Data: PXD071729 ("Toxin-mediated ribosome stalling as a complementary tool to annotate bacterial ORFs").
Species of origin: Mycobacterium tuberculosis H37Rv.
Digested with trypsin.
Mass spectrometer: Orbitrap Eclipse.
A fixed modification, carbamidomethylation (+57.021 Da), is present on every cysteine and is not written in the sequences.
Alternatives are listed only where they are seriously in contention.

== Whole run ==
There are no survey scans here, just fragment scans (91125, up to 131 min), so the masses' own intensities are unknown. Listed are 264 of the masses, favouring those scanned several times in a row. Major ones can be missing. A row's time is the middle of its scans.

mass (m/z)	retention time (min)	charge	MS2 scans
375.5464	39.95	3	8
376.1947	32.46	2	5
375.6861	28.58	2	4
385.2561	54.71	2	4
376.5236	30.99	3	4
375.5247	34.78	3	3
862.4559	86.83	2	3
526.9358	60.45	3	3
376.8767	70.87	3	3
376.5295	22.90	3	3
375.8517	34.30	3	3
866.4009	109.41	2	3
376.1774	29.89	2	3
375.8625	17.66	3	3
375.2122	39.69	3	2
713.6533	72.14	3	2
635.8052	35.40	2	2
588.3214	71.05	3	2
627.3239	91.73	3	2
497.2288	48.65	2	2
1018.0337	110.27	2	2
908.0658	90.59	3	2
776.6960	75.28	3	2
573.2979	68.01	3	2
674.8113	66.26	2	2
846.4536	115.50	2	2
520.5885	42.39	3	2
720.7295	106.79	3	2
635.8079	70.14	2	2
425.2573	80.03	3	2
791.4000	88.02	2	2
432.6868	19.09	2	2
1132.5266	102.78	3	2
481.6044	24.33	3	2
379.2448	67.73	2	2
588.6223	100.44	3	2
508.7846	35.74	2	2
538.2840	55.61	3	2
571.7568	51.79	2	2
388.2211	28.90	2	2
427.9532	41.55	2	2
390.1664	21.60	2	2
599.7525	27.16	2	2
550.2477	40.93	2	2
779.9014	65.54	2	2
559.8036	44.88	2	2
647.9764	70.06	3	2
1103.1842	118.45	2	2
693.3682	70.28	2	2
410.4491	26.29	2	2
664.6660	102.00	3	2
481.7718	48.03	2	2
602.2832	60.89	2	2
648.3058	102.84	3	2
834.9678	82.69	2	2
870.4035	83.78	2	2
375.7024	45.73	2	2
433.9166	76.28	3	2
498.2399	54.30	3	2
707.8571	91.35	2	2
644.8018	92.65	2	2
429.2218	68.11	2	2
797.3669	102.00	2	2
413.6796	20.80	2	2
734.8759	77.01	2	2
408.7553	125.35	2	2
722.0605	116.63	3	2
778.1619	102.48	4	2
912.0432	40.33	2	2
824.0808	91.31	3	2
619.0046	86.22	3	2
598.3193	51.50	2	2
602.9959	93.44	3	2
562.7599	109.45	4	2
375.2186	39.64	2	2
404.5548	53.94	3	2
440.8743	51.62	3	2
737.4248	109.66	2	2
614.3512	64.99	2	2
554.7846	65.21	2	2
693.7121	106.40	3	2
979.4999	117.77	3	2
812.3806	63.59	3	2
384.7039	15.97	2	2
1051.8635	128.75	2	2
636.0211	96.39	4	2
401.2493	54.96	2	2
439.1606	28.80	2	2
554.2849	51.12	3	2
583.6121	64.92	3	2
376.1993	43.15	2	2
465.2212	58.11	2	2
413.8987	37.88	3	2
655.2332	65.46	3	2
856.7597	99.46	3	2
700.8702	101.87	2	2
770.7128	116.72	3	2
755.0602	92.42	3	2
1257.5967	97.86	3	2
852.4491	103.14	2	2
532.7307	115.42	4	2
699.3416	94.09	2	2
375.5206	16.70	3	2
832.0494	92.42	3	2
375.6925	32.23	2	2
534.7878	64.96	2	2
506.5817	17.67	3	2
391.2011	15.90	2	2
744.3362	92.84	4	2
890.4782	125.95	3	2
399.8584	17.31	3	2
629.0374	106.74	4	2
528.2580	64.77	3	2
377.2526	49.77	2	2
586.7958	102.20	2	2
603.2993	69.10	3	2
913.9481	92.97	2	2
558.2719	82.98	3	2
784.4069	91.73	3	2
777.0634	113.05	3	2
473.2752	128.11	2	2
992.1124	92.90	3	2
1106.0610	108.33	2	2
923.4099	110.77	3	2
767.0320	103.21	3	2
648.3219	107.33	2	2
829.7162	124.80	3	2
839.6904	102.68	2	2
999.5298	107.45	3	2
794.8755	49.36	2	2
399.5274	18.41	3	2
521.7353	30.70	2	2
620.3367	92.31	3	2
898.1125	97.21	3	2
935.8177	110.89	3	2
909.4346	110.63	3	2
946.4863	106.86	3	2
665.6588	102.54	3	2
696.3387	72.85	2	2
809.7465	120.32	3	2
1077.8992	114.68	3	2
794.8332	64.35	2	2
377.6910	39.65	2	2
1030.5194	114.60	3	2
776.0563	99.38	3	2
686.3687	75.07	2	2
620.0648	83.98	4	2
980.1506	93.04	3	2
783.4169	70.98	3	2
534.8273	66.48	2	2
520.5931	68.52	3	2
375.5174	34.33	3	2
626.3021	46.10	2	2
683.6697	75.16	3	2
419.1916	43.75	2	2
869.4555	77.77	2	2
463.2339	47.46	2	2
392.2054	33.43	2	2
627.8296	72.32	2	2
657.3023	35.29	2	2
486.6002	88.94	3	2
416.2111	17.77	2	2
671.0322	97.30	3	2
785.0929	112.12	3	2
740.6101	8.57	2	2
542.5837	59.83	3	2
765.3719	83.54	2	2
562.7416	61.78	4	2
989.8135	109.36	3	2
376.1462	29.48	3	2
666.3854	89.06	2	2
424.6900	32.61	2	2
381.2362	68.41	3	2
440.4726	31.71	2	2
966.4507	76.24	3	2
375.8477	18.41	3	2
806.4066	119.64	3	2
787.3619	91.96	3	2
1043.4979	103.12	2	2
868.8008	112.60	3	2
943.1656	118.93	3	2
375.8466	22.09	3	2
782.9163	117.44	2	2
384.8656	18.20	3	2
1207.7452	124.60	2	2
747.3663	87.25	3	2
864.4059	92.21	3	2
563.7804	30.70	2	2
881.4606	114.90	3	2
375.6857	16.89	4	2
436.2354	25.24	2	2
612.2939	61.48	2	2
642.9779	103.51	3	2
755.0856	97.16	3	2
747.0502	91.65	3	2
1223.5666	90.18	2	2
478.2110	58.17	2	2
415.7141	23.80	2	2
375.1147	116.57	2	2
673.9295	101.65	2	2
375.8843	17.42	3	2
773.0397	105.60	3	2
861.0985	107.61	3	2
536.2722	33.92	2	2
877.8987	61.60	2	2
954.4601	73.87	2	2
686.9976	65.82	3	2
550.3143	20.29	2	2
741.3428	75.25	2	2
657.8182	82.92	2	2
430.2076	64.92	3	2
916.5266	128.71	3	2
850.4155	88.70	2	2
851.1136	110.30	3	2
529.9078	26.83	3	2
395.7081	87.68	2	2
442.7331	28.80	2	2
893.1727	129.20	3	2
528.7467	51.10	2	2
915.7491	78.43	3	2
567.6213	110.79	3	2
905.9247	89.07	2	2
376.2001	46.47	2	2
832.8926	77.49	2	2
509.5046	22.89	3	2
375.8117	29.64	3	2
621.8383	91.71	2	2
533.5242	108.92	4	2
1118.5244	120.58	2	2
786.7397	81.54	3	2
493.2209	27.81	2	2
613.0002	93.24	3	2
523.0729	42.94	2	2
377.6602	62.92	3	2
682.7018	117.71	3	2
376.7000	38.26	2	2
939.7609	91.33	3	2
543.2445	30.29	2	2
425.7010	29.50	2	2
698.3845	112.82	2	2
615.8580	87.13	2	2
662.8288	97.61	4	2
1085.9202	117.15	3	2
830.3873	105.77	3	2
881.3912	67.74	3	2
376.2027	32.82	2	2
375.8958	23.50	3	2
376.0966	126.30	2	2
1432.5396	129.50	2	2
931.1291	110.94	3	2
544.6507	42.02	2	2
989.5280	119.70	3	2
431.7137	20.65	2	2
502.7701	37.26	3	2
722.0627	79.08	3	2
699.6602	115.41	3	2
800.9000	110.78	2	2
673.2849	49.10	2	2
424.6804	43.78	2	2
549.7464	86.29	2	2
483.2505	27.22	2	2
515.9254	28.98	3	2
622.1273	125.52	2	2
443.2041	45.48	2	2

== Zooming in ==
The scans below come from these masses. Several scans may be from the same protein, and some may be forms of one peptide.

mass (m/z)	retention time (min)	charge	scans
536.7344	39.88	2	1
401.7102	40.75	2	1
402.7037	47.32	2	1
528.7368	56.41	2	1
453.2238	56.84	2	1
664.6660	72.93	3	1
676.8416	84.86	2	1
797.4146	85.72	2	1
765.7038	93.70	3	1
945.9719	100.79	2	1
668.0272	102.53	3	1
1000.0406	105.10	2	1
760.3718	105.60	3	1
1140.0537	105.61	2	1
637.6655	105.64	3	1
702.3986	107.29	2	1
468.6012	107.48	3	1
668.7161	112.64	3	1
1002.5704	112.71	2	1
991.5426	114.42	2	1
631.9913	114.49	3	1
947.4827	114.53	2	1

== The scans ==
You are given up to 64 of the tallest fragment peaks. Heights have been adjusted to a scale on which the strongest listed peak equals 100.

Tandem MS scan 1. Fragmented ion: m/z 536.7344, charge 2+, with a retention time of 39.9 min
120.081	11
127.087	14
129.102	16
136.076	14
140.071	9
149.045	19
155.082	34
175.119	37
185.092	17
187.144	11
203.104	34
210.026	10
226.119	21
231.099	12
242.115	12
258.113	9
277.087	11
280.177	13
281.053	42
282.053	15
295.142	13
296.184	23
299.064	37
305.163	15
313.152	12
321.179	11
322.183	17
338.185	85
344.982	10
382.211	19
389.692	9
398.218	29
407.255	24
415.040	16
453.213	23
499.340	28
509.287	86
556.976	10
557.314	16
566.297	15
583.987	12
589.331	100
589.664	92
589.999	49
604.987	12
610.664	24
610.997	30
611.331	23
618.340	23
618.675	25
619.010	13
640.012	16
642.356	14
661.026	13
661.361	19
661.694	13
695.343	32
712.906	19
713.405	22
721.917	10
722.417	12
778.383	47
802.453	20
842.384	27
Matches:
#1 TEM[Oxidation]ELDYR (very strong)
Annotation: 136.076 is Imm-Y; 175.119 is y1; 203.104 is a2; 231.099 is b2; 338.185 is y2; 453.213 is y3; 566.297 is y4; 695.343 is y5; 778.383 is y6-CH4SO; 842.384 is y6

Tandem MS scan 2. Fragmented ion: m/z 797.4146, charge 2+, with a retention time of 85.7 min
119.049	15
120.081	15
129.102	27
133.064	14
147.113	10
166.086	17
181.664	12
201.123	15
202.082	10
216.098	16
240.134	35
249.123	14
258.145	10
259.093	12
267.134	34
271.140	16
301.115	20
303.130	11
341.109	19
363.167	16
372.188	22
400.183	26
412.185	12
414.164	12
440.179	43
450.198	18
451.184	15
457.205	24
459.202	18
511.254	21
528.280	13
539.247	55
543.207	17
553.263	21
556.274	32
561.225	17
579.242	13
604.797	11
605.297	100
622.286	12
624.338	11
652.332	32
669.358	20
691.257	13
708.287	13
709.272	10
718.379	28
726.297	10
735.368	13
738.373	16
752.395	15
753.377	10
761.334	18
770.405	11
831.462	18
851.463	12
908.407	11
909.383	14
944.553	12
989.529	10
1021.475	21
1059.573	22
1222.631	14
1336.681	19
Matches:
#1 EKNYDLLLPTMEK (very strong)
Annotation: 129.102 is y1-H2O; 147.113 is y1; 240.134 is b2-H2O; 258.145 is b2; 372.188 is b3; 605.297 is y5; 718.379 is y6; 831.462 is y7; 944.553 is y8; 989.529 is b8; 1059.573 is y9; 1222.631 is y10; 1336.681 is y11

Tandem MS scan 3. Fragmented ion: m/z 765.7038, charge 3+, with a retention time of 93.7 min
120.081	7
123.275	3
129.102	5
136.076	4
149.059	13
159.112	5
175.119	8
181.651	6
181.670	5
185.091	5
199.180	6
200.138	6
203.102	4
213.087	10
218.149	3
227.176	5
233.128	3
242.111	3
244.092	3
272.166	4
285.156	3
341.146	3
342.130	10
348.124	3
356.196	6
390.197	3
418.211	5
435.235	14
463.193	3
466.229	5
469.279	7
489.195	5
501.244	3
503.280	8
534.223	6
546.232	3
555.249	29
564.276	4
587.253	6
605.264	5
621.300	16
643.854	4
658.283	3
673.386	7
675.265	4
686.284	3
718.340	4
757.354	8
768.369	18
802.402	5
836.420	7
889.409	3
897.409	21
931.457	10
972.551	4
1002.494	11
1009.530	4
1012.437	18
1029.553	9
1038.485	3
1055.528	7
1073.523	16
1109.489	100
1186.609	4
Matches:
#1 VGQALSVM[Oxidation]EAAIPDEFGEPYR (very strong)
Annotation: 120.081 is Imm-F; 129.102 is a2; 136.076 is Imm-Y; 175.119 is y1; 185.091 is internal PD-CO; 213.087 is internal PD; 285.156 is b3; 342.130 is internal PDE; 348.124 is internal M[Oxidation]EA; 356.196 is b4; 418.211 is y3-NH3; 435.235 is y3; 469.279 is b5; 489.195 is internal PDEF; 555.249 is y9++; 564.276 is y4; 621.300 is y5; 675.265 is internal PDEFGE; 768.369 is y6; 802.402 is b8; 897.409 is y7; 931.457 is b9; 1002.494 is b10; 1009.530 is b11-CH4SO; 1012.437 is y8; 1055.528 is b11-H2O; 1073.523 is b11; 1109.489 is y9; 1186.609 is b12

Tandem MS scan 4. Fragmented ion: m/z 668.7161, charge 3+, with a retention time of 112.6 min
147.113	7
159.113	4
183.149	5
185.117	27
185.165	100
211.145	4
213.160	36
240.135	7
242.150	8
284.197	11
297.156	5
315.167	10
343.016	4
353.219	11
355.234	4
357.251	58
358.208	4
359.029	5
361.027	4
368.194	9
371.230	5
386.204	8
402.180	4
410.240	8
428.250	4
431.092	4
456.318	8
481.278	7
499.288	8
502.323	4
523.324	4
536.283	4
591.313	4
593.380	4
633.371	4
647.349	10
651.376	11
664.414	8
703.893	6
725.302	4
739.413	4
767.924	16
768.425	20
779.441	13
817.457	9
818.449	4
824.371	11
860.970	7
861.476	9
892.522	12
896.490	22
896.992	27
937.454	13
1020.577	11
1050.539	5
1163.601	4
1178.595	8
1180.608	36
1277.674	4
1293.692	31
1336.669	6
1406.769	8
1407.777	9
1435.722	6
Matches:
#1 VIASVGAILCQLDAHVPIK (very strong)
Annotation: 147.113 is y1; 183.149 is internal PI-CO; 185.165 is a2; 211.145 is internal PI; 213.160 is b2; 242.150 is internal QL; 284.197 is b3; 315.167 is internal ASVG; 353.219 is b4-H2O; 355.234 is internal GAIL; 357.251 is y3; 371.230 is b4; 402.180 is internal LCQ; 456.318 is y4; 593.380 is y5; 647.349 is y11++; 664.414 is y6; 703.893 is y12++; 739.413 is y13++; 767.924 is y14++; 768.425 is y14++ isotope; 779.441 is y7; 817.457 is y15++; 860.970 is y16++; 861.476 is y16++ isotope; 892.522 is y8; 896.490 is y17++; 896.992 is y17++ isotope; 1020.577 is y9; 1163.601 is y10-NH3; 1180.608 is y10; 1293.692 is y11; 1406.769 is y12; 1407.777 is y12 isotope

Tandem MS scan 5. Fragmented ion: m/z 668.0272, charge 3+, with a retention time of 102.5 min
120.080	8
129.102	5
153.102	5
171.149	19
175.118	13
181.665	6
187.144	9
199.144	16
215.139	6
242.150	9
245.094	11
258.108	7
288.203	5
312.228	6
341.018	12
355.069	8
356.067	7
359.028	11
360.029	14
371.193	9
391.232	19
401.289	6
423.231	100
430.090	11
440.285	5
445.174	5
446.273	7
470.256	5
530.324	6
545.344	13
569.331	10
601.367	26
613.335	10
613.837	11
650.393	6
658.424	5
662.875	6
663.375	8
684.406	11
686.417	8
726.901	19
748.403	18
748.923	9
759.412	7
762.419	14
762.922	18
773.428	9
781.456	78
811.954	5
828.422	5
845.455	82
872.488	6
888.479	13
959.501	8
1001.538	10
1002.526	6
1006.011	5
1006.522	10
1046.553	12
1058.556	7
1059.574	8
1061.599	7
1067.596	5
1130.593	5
Matches:
#1 VVIQEW[Trp->Kynurenin]IEGVPM[Oxidation]AEIIR (strong)
Annotation: 171.149 is a2; 175.118 is y1; 199.144 is b2; 242.150 is internal IQ; 245.094 is internal PM[Oxidation]; 258.108 is internal QE; 288.203 is y2; 312.228 is b3; 371.193 is internal IQE; 391.232 is y7-CH4SO++; 401.289 is y3; 423.231 is y7++; 440.285 is b4; 445.174 is internal PM[Oxidation]AE; 530.324 is y4; 569.331 is b5; 601.367 is y5; 613.335 is y11-H2O++; 613.837 is y11-NH3++; 684.406 is y6-CH4SO; 748.403 is y6; 759.412 is b6; 781.456 is y7-CH4SO; 828.422 is y7-NH3; 845.455 is y7; 872.488 is b7; 1001.538 is b8; 1058.556 is b9; 1130.593 is y10

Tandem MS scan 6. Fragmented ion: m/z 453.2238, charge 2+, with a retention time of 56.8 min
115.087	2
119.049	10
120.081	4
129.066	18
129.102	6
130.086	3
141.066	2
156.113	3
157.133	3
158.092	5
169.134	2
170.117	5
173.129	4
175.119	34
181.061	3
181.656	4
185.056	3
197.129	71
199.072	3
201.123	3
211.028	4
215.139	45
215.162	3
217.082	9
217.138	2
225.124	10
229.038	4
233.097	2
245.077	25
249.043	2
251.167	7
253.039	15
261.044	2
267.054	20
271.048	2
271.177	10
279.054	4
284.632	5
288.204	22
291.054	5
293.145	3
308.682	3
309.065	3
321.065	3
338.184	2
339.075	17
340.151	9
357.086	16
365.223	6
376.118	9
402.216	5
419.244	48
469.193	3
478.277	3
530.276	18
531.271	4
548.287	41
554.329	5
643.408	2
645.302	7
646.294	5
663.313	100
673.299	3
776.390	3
Matches:
#1 EIDEMLR (very strong)
Annotation: 158.092 is y1-NH3; 175.119 is y1; 215.139 is a2; 217.082 is internal DE-CO; 225.124 is b2-H2O; 245.077 is internal DE; 271.177 is y2-NH3; 288.204 is y2; 340.151 is b3-H2O; 376.118 is internal DEM; 402.216 is y3-NH3; 419.244 is y3; 469.193 is b4-H2O; 530.276 is y4-H2O; 548.287 is y4; 645.302 is y5-H2O; 646.294 is y5-NH3; 663.313 is y5

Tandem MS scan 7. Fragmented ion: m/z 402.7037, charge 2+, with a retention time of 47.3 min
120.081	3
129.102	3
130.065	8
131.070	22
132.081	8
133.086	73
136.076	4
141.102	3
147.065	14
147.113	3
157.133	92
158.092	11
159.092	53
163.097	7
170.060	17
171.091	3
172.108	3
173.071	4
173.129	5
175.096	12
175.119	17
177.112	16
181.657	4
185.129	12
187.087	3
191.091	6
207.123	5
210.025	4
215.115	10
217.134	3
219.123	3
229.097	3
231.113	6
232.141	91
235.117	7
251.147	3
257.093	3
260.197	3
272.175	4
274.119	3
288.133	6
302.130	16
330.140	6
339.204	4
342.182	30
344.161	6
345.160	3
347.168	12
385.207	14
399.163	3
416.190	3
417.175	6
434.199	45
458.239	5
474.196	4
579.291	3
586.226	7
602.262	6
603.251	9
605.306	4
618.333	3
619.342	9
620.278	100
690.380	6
Matches:
#1 AIWSDGR (very strong)
Annotation: 157.133 is a2; 158.092 is y1-NH3; 159.092 is Imm-W; 175.119 is y1; 185.129 is b2; 215.115 is y2-NH3; 232.141 is y2; 274.119 is internal WS; 302.130 is y5-NH3++; 330.140 is y3-NH3; 347.168 is y3; 416.190 is y4-H2O; 417.175 is y4-NH3; 434.199 is y4; 458.239 is b4; 603.251 is y5-NH3; 620.278 is y5

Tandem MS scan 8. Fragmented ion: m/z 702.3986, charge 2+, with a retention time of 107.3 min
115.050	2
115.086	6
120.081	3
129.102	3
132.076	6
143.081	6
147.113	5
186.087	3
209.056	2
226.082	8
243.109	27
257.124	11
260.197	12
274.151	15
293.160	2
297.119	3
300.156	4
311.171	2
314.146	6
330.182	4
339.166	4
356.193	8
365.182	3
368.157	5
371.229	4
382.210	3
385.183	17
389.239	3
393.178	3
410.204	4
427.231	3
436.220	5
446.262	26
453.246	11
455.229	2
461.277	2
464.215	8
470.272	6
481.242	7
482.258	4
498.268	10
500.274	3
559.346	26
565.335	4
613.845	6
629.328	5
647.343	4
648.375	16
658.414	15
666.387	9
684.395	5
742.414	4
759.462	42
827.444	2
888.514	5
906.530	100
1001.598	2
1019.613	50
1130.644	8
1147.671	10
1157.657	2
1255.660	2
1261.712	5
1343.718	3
Matches:
#1 AANQLFTVLGELK (very strong)
Annotation: 115.086 is a2; 120.081 is Imm-F; 129.102 is y1-H2O; 143.081 is b2; 147.113 is y1; 186.087 is internal AN; 243.109 is internal NQ; 257.124 is b3; 260.197 is y2; 300.156 is internal LGE; 314.146 is internal ANQ; 356.193 is internal NQL; 368.157 is b4-NH3; 371.229 is y3-H2O; 385.183 is b4; 389.239 is y3; 427.231 is internal ANQL; 446.262 is y4; 461.277 is internal LFTV; 470.272 is a5; 481.242 is b5-NH3; 498.268 is b5; 559.346 is y5; 565.335 is y10-H2O++; 658.414 is y6; 759.462 is y7; 827.444 is b8-H2O; 888.514 is y8-H2O; 906.530 is y8; 1001.598 is y9-H2O; 1019.613 is y9; 1130.644 is y10-NH3; 1147.671 is y10; 1261.712 is y11

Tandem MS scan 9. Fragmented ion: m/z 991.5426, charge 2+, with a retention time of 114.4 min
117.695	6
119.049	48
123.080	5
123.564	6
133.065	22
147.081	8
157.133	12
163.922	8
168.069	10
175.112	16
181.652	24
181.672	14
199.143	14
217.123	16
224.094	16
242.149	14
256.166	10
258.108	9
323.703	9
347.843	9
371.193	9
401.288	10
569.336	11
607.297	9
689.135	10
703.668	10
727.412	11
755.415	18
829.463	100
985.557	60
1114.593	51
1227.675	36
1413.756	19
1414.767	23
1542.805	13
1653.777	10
Against scan 5, this peptide measures about 19.99 Da lighter. Shared peaks include that scan's b2, b5 and y3.
Matches:
#1 VVIQEWIEGVPMAEIIR (very strong)
Annotation: 199.143 is b2; 242.149 is internal IQ; 258.108 is internal QE; 371.193 is internal IQE; 401.288 is y3; 569.336 is b5; 727.412 is a6; 755.415 is b6; 829.463 is y7; 985.557 is y9; 1114.593 is y10; 1227.675 is y11; 1413.756 is y12; 1414.767 is y12 isotope; 1542.805 is y13

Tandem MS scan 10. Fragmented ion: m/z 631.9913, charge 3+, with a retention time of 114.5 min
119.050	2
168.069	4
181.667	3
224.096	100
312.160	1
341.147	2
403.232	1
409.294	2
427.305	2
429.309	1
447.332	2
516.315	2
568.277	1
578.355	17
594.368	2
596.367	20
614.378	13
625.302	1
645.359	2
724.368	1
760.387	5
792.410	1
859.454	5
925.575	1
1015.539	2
Matches:
#1 [Gln->pyro-Glu]-QLSPGADVQGVVDELVER (strong)
Annotation: 312.160 is b3; 403.232 is y3; 516.315 is y4; 645.359 is y5; 760.387 is y6; 859.454 is y7; 1015.539 is y9

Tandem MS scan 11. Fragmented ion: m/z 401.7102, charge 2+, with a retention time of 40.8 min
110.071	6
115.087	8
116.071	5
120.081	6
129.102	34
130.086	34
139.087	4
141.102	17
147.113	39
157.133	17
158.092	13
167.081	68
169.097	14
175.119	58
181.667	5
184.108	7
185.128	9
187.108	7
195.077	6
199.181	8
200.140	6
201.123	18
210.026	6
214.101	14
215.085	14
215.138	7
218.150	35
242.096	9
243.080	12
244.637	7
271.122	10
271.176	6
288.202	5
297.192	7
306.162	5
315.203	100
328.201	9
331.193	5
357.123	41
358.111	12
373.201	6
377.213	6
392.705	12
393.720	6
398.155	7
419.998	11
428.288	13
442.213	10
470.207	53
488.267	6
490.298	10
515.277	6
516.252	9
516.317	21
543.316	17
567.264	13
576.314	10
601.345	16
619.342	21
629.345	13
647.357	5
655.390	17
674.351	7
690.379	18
Matches:
#1 QMDLPAK (very strong)
Annotation: 129.102 is y1-H2O; 130.086 is y1-NH3; 141.102 is internal PA-CO; 147.113 is y1; 169.097 is internal PA; 200.140 is y2-H2O; 201.123 is y2-NH3; 218.150 is y2; 242.096 is b2-H2O; 243.080 is b2-NH3; 297.192 is y3-H2O; 315.203 is y3; 357.123 is b3-H2O; 358.111 is b3-NH3; 392.705 is parent-H2O++; 428.288 is y4; 470.207 is b4-H2O; 543.316 is y5; 567.264 is b5-H2O; 674.351 is y6

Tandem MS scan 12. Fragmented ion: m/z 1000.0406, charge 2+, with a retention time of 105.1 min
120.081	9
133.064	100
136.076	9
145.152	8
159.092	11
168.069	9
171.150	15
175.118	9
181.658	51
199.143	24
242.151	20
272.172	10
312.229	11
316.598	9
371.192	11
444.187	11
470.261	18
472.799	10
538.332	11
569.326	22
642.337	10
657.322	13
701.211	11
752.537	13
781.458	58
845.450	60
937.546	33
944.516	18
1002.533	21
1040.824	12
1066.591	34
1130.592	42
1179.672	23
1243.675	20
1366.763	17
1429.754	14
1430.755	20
Matches:
#1 VVIQEWIEGVPM[Oxidation]AEIIR via the M+1 peak (very strong)
Annotation: 159.092 is Imm-W; 171.150 is a2; 175.118 is y1; 199.143 is b2; 312.229 is b3; 371.192 is internal IQE; 444.187 is internal QEW; 470.261 is internal VIQE; 569.326 is b5; 781.458 is y7-CH4SO; 845.450 is y7; 937.546 is y9-CH4SO; 944.516 is y8; 1066.591 is y10-CH4SO; 1130.592 is y10; 1179.672 is y11-CH4SO; 1243.675 is y11; 1429.754 is y12; 1430.755 is y12 isotope

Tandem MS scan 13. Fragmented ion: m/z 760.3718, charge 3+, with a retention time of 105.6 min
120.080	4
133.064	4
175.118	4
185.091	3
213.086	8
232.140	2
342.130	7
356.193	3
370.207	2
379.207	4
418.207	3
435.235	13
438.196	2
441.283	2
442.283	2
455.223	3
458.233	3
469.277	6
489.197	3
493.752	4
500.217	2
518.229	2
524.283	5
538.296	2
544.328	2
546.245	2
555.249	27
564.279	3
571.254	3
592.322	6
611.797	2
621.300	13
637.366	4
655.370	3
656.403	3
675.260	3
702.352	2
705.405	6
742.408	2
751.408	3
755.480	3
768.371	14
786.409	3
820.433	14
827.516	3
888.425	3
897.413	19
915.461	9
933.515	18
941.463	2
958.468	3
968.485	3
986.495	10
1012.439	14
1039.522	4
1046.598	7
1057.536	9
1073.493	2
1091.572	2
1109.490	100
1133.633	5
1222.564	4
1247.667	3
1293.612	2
Compared with scan 3, this peptide measures about 16.00 Da lighter. The peaks in common include scan 3's y3, y4, y5, y6, y7, y8, y9 and y9++. Shifted by that mass: scan 3's b8 to 786.409, b9 to 915.461, b10 to 986.495, b11 to 1057.536.
Matches:
#1 VGQALSVMEAAIPDEFGEPYR (very strong)
Annotation: 120.080 is Imm-F; 175.118 is y1; 185.091 is internal PD-CO; 213.086 is internal PD; 342.130 is internal PDE; 356.193 is b4; 370.207 is internal GQAL; 418.207 is y3-NH3; 435.235 is y3; 441.283 is a5; 469.277 is b5; 489.197 is internal PDEF; 538.296 is b6-H2O; 546.245 is y9-H2O++; 555.249 is y9++; 564.279 is y4; 611.797 is y10++; 621.300 is y5; 637.366 is b7-H2O; 655.370 is b7; 675.260 is internal PDEFGE; 768.371 is y6; 786.409 is b8; 897.413 is y7; 915.461 is b9; 968.485 is b10-H2O; 986.495 is b10; 1012.439 is y8; 1039.522 is b11-H2O; 1057.536 is b11; 1109.490 is y9; 1222.564 is y10; 1293.612 is y11
Probable co-eluting peptide: LGTNSLLDINVFGR (2+, m/z 759.92): 232.140 is y2; 379.207 is y3; 592.322 is y5; 705.405 is y6; 820.433 is y7; 933.515 is y8; 1046.598 is y9; 1133.633 is y10; 1247.667 is y11

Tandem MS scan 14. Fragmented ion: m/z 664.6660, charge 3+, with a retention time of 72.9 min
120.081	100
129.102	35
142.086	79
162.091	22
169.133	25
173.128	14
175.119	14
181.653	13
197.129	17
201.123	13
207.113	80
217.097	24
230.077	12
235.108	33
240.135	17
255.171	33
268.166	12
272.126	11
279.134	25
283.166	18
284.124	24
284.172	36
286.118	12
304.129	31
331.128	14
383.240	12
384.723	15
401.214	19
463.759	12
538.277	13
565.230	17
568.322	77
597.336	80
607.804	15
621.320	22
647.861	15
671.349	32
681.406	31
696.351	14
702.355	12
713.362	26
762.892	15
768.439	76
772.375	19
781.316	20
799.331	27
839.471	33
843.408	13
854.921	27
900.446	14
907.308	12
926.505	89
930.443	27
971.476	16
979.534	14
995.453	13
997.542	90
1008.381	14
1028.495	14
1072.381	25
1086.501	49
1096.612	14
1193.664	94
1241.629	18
Matches:
#1 FSSFNDTPVASASIGQVHK (very strong)
Annotation: 120.081 is Imm-F; 129.102 is y1-H2O; 169.133 is internal PV-CO; 173.128 is internal SI-CO; 197.129 is internal PV; 201.123 is internal SI; 207.113 is a2; 217.097 is b2-H2O; 230.077 is internal ND; 235.108 is b2; 268.166 is internal PVA; 284.172 is y2; 304.129 is b3-H2O; 331.128 is internal NDT; 383.240 is y3; 384.723 is y7++; 463.759 is y9++; 568.322 is y5; 597.336 is y12++; 647.861 is y13++; 681.406 is y6; 768.439 is y7; 781.316 is b7-H2O; 799.331 is b7; 839.471 is y8; 926.505 is y9; 979.534 is y10-H2O; 995.453 is b9; 997.542 is y10; 1096.612 is y11; 1193.664 is y12

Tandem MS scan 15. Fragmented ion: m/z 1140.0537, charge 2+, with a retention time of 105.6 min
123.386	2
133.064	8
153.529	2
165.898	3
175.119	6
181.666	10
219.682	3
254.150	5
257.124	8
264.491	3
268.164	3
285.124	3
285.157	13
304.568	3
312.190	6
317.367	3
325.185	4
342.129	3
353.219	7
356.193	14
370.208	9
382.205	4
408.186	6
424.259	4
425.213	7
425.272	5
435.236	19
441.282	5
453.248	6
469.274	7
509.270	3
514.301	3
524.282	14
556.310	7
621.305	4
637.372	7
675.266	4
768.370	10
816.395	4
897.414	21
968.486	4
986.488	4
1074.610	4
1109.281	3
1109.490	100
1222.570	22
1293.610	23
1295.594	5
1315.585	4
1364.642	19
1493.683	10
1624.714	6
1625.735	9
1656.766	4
Same neutral mass as scan 13, at another charge and at about the same time. The peaks in common include scan 13's y1, y3, y5, y6, y7, y9, y10 and y11.
Matches:
#1 VGQALSVMEAAIPDEFGEPYR (very strong)
Annotation: 175.119 is y1; 257.124 is internal GQA; 285.157 is b3; 342.129 is internal PDE; 353.219 is internal AAIP; 356.193 is b4; 370.208 is internal GQAL; 435.236 is y3; 441.282 is a5; 469.274 is b5; 556.310 is b6; 621.305 is y5; 637.372 is b7-H2O; 675.266 is internal PDEFGE; 768.370 is y6; 897.414 is y7; 968.486 is b10-H2O; 986.488 is b10; 1109.490 is y9; 1222.570 is y10; 1293.610 is y11; 1364.642 is y12; 1493.683 is y13; 1624.714 is y14

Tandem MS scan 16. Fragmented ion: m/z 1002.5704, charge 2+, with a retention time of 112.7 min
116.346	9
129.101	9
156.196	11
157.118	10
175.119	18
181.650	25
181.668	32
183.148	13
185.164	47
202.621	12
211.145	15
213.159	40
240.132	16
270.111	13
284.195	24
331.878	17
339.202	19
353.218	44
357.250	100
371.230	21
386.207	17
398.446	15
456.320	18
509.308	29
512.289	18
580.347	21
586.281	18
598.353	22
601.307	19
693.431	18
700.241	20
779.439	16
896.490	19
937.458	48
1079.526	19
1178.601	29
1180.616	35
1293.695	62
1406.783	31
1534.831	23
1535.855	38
Same neutral mass as scan 4, at another charge and at about the same time. The peaks in common include scan 4's b4, y3, y4, y7, y10, y11, y12 and y17++.
Matches:
#1 VIASVGAILCQLDAHVPIK (very strong)
Annotation: 129.101 is y1-H2O; 183.148 is internal PI-CO; 185.164 is a2; 211.145 is internal PI; 213.159 is b2; 284.195 is b3; 353.218 is b4-H2O; 357.250 is y3; 371.230 is b4; 456.320 is y4; 509.308 is b6-H2O; 580.347 is b7-H2O; 598.353 is b7; 693.431 is b8-H2O; 779.439 is y7; 896.490 is y17++; 1180.616 is y10; 1293.695 is y11; 1406.783 is y12; 1534.831 is y14

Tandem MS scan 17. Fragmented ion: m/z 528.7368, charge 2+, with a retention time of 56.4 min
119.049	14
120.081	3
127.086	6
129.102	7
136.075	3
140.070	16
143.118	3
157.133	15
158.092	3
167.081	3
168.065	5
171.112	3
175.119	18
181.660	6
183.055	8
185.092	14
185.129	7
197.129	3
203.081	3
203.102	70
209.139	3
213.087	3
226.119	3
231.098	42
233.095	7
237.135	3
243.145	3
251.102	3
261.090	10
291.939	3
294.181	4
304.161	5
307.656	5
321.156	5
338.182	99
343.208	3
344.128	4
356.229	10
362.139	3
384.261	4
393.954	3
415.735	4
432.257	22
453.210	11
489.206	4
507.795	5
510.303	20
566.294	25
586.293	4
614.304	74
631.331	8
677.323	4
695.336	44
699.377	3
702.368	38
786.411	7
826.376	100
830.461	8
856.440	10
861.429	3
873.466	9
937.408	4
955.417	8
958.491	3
Relative to scan 1, this peptide measures about 16.00 Da lighter. Shared peaks include scan 1's b2, y1, y2, y3, y4 and y5. Shifted by that mass: scan 1's y6 to 826.376.
Matches:
#1 TEMELDYR (very strong)
Annotation: 136.075 is Imm-Y; 158.092 is y1-NH3; 175.119 is y1; 203.102 is a2; 213.087 is b2-H2O; 231.098 is b2; 233.095 is internal EM-CO; 261.090 is internal EM; 321.156 is y2-NH3; 338.182 is y2; 344.128 is b3-H2O; 362.139 is b3; 453.210 is y3; 566.294 is y4; 677.323 is y5-H2O; 695.336 is y5; 826.376 is y6; 937.408 is y7-H2O; 955.417 is y7

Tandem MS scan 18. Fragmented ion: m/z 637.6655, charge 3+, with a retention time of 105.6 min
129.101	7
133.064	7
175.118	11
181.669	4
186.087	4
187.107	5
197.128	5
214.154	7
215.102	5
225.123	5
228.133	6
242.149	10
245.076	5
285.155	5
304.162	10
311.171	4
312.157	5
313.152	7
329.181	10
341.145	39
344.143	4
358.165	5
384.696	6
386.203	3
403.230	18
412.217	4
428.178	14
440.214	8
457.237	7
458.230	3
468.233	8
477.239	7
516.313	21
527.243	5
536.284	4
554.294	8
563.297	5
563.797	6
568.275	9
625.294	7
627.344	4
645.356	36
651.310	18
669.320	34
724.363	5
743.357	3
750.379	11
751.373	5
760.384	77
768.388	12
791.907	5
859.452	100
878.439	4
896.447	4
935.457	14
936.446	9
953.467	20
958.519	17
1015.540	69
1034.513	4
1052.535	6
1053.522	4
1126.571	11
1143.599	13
Relative to scan 10, this peptide measures about 17.02 Da heavier. Recurring here: that scan's y3, y4, y5, y6, y7 and y9. Shifted by that mass: scan 10's b3 to 329.181.
Matches:
#1 QLSPGADVQGVVDELVER (very strong)
Annotation: 175.118 is y1; 186.087 is internal QG; 187.107 is internal DV-CO; 214.154 is a2; 215.102 is internal DV; 225.123 is b2-NH3; 228.133 is internal VQ; 242.149 is b2; 245.076 is internal DE; 285.155 is internal VQG; 304.162 is y2; 311.171 is b3-H2O; 312.157 is b3-NH3; 313.152 is internal SPGA; 329.181 is b3; 341.145 is internal PGAD; 344.143 is internal VDE; 386.203 is y3-NH3; 403.230 is y3; 440.214 is internal PGADV; 516.313 is y4; 536.284 is b6-H2O; 554.294 is b6; 563.297 is y10-H2O++; 563.797 is y10-H2O++ isotope; 568.275 is internal PGADVQ; 627.344 is y5-H2O; 645.356 is y5; 651.310 is b7-H2O; 669.320 is b7; 743.357 is y6-NH3; 750.379 is b8-H2O; 760.384 is y6; 768.388 is b8; 791.907 is y15++; 859.452 is y7; 878.439 is b9-H2O; 896.447 is b9; 935.457 is b10-H2O; 936.446 is b10-NH3; 953.467 is b10; 958.519 is y8; 1015.540 is y9; 1052.535 is b11; 1126.571 is y10-NH3; 1143.599 is y10

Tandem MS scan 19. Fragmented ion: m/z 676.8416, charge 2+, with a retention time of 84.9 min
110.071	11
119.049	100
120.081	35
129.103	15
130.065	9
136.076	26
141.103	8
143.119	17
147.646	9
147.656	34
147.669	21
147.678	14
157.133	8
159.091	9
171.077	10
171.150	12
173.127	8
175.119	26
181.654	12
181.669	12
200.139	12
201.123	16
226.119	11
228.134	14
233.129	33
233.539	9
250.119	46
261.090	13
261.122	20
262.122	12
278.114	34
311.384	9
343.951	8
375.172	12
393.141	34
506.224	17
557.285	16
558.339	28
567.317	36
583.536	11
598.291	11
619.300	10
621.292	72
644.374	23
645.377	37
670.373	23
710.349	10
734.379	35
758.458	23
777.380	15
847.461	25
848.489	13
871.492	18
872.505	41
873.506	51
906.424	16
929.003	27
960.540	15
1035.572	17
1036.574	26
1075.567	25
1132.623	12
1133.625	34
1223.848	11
Matches:
#1 NYDLLLPTM[Oxidation]EK (very strong)
Annotation: 129.103 is y1-H2O; 136.076 is Imm-Y; 250.119 is a2; 261.090 is b2-NH3; 278.114 is b2; 393.141 is b3; 506.224 is b4; 621.292 is y5; 670.373 is y6-CH4SO; 734.379 is y6; 847.461 is y7; 960.540 is y8; 1075.567 is y9

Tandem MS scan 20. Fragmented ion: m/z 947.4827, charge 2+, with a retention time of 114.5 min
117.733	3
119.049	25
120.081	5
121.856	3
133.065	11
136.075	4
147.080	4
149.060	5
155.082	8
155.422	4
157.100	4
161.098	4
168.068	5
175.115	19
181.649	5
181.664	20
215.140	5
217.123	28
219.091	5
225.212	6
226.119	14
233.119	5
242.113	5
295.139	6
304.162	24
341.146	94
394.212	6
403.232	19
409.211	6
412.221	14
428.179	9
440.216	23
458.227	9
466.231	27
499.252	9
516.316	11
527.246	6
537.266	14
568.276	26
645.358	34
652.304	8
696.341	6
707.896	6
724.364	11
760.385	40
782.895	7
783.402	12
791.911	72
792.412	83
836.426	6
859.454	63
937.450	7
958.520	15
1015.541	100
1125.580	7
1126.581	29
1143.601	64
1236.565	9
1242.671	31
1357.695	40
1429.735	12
The same neutral mass as scan 10, at another charge and at about the same time. Recurring here: scan 10's y3, y4, y5, y6, y7 and y9.
Matches:
#1 [Gln->pyro-Glu]-QLSPGADVQGVVDELVER (very strong)
Annotation: 155.082 is internal PG; 226.119 is internal PGA; 242.113 is internal SPG; 304.162 is y2; 341.146 is internal PGAD; 403.232 is y3; 409.211 is b4; 440.216 is internal PGADV; 466.231 is b5; 516.316 is y4; 537.266 is b6; 568.276 is internal PGADVQ; 645.358 is y5; 760.385 is y6; 782.895 is y15-H2O++; 783.402 is y15-NH3++; 791.911 is y15++; 792.412 is y15++ isotope; 859.454 is y7; 958.520 is y8; 1015.541 is y9; 1125.580 is y10-H2O; 1126.581 is y10-NH3; 1143.601 is y10; 1242.671 is y11; 1357.695 is y12

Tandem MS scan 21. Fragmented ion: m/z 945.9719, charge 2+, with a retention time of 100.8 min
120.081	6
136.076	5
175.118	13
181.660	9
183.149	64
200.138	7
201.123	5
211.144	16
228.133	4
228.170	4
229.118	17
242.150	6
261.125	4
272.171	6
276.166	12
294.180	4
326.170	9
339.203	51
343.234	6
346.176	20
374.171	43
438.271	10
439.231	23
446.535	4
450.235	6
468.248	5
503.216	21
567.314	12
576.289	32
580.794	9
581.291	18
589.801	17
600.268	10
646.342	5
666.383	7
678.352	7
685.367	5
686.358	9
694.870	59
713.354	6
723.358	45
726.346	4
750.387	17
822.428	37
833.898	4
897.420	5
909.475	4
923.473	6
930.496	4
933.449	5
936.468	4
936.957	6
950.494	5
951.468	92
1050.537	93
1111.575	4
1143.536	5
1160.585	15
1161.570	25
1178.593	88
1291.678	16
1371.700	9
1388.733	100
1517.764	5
Matches:
#1 [Gln->pyro-Glu]-QYVEPIQVEVFHYTR (very strong)
Annotation: 120.081 is Imm-F; 136.076 is Imm-Y; 175.118 is y1; 183.149 is internal PI-CO; 200.138 is internal QV-CO; 201.123 is internal VE-CO; 211.144 is internal PI; 228.133 is internal QV; 229.118 is internal VE; 242.150 is internal IQ; 276.166 is y2; 326.170 is internal VEP; 339.203 is internal PIQ; 346.176 is a3; 374.171 is b3; 438.271 is internal PIQV; 439.231 is y3; 468.248 is internal EPIQ; 503.216 is b4; 567.314 is internal PIQVE; 576.289 is y4; 580.794 is y9-H2O++; 581.291 is y9-NH3++; 589.801 is y9++; 600.268 is b5; 646.342 is y10++; 666.383 is internal PIQVEV; 686.358 is y11-NH3++; 694.870 is y11++; 713.354 is b6; 723.358 is y5; 750.387 is y12-H2O++; 822.428 is y6; 933.449 is y7-H2O; 951.468 is y7; 1050.537 is y8; 1160.585 is y9-H2O; 1161.570 is y9-NH3; 1178.593 is y9; 1291.678 is y10; 1371.700 is y11-NH3; 1388.733 is y11; 1517.764 is y12

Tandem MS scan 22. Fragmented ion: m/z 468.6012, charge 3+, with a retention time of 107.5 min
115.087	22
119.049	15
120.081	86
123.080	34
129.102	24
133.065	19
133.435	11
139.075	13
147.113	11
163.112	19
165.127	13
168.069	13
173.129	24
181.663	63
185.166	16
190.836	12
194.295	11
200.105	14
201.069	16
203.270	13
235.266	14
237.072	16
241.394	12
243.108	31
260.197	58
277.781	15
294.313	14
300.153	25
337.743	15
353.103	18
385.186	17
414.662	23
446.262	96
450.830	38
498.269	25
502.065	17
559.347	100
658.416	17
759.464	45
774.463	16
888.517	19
The same neutral mass as scan 8, in a different charge state and at about the same time. The peaks in common include scan 8's b4, b5, y1, y2, y4, y5, y6 and y7.
Matches:
#1 AANQLFTVLGELK (very strong)
Annotation: 115.087 is a2; 120.081 is Imm-F; 129.102 is y1-H2O; 147.113 is y1; 243.108 is internal NQ; 260.197 is y2; 385.186 is b4; 446.262 is y4; 498.269 is b5; 559.347 is y5; 658.416 is y6; 759.464 is y7; 888.517 is y8-H2O

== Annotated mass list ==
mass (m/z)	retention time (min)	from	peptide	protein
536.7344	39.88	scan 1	TEM[Oxidation]ELDYR	Probable conserved ATP-binding protein ABC transporter (O53343)
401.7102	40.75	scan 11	QMDLPAK	Probable conserved ATP-binding protein ABC transporter (O53343)
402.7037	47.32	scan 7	AIWSDGR	Probable conserved ATP-binding protein ABC transporter (O53343)
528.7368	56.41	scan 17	TEMELDYR	Probable conserved ATP-binding protein ABC transporter (O53343)
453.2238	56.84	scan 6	EIDEMLR	Probable conserved ATP-binding protein ABC transporter (O53343)
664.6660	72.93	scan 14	FSSFNDTPVASASIGQVHK	Probable conserved ATP-binding protein ABC transporter (O53343)
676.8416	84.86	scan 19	NYDLLLPTM[Oxidation]EK	Probable conserved ATP-binding protein ABC transporter (O53343)
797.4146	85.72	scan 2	EKNYDLLLPTMEK	Probable conserved ATP-binding protein ABC transporter (O53343)
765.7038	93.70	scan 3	VGQALSVM[Oxidation]EAAIPDEFGEPYR	Probable conserved ATP-binding protein ABC transporter (O53343)
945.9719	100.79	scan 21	[Gln->pyro-Glu]-QYVEPIQVEVFHYTR	Probable conserved ATP-binding protein ABC transporter (O53343)
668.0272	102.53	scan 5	VVIQEW[Trp->Kynurenin]IEGVPM[Oxidation]AEIIR	Probable conserved ATP-binding protein ABC transporter (O53343)
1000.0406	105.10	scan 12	VVIQEWIEGVPM[Oxidation]AEIIR via the M+1 peak	Probable conserved ATP-binding protein ABC transporter (O53343)
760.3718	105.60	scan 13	VGQALSVMEAAIPDEFGEPYR	Probable conserved ATP-binding protein ABC transporter (O53343)
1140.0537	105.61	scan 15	VGQALSVMEAAIPDEFGEPYR	Probable conserved ATP-binding protein ABC transporter (O53343)
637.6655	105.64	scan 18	QLSPGADVQGVVDELVER	Probable conserved ATP-binding protein ABC transporter (O53343)
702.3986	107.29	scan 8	AANQLFTVLGELK	Probable conserved ATP-binding protein ABC transporter (O53343)
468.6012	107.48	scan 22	AANQLFTVLGELK	Probable conserved ATP-binding protein ABC transporter (O53343)
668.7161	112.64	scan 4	VIASVGAILCQLDAHVPIK	Probable conserved ATP-binding protein ABC transporter (O53343)
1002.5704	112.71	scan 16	VIASVGAILCQLDAHVPIK	Probable conserved ATP-binding protein ABC transporter (O53343)
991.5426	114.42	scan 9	VVIQEWIEGVPMAEIIR	Probable conserved ATP-binding protein ABC transporter (O53343)
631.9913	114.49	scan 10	[Gln->pyro-Glu]-QLSPGADVQGVVDELVER	Probable conserved ATP-binding protein ABC transporter (O53343)
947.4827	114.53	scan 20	[Gln->pyro-Glu]-QLSPGADVQGVVDELVER	Probable conserved ATP-binding protein ABC transporter (O53343)

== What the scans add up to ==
- Scans 1, 2, 3, 4, 5, 6, 7, 8, 9, 10, 11, 12, 13, 14, 15, 16, 17, 18, 19, 20, 21 and 22: 13 peptides of Probable conserved ATP-binding protein ABC transporter (Rv3197, O53343). These scans cover residues 55-67, 73-93, 127-152, 183-208, 239-255, 328-340, 354-375, 398-404 and 411-429 of its 447 residues.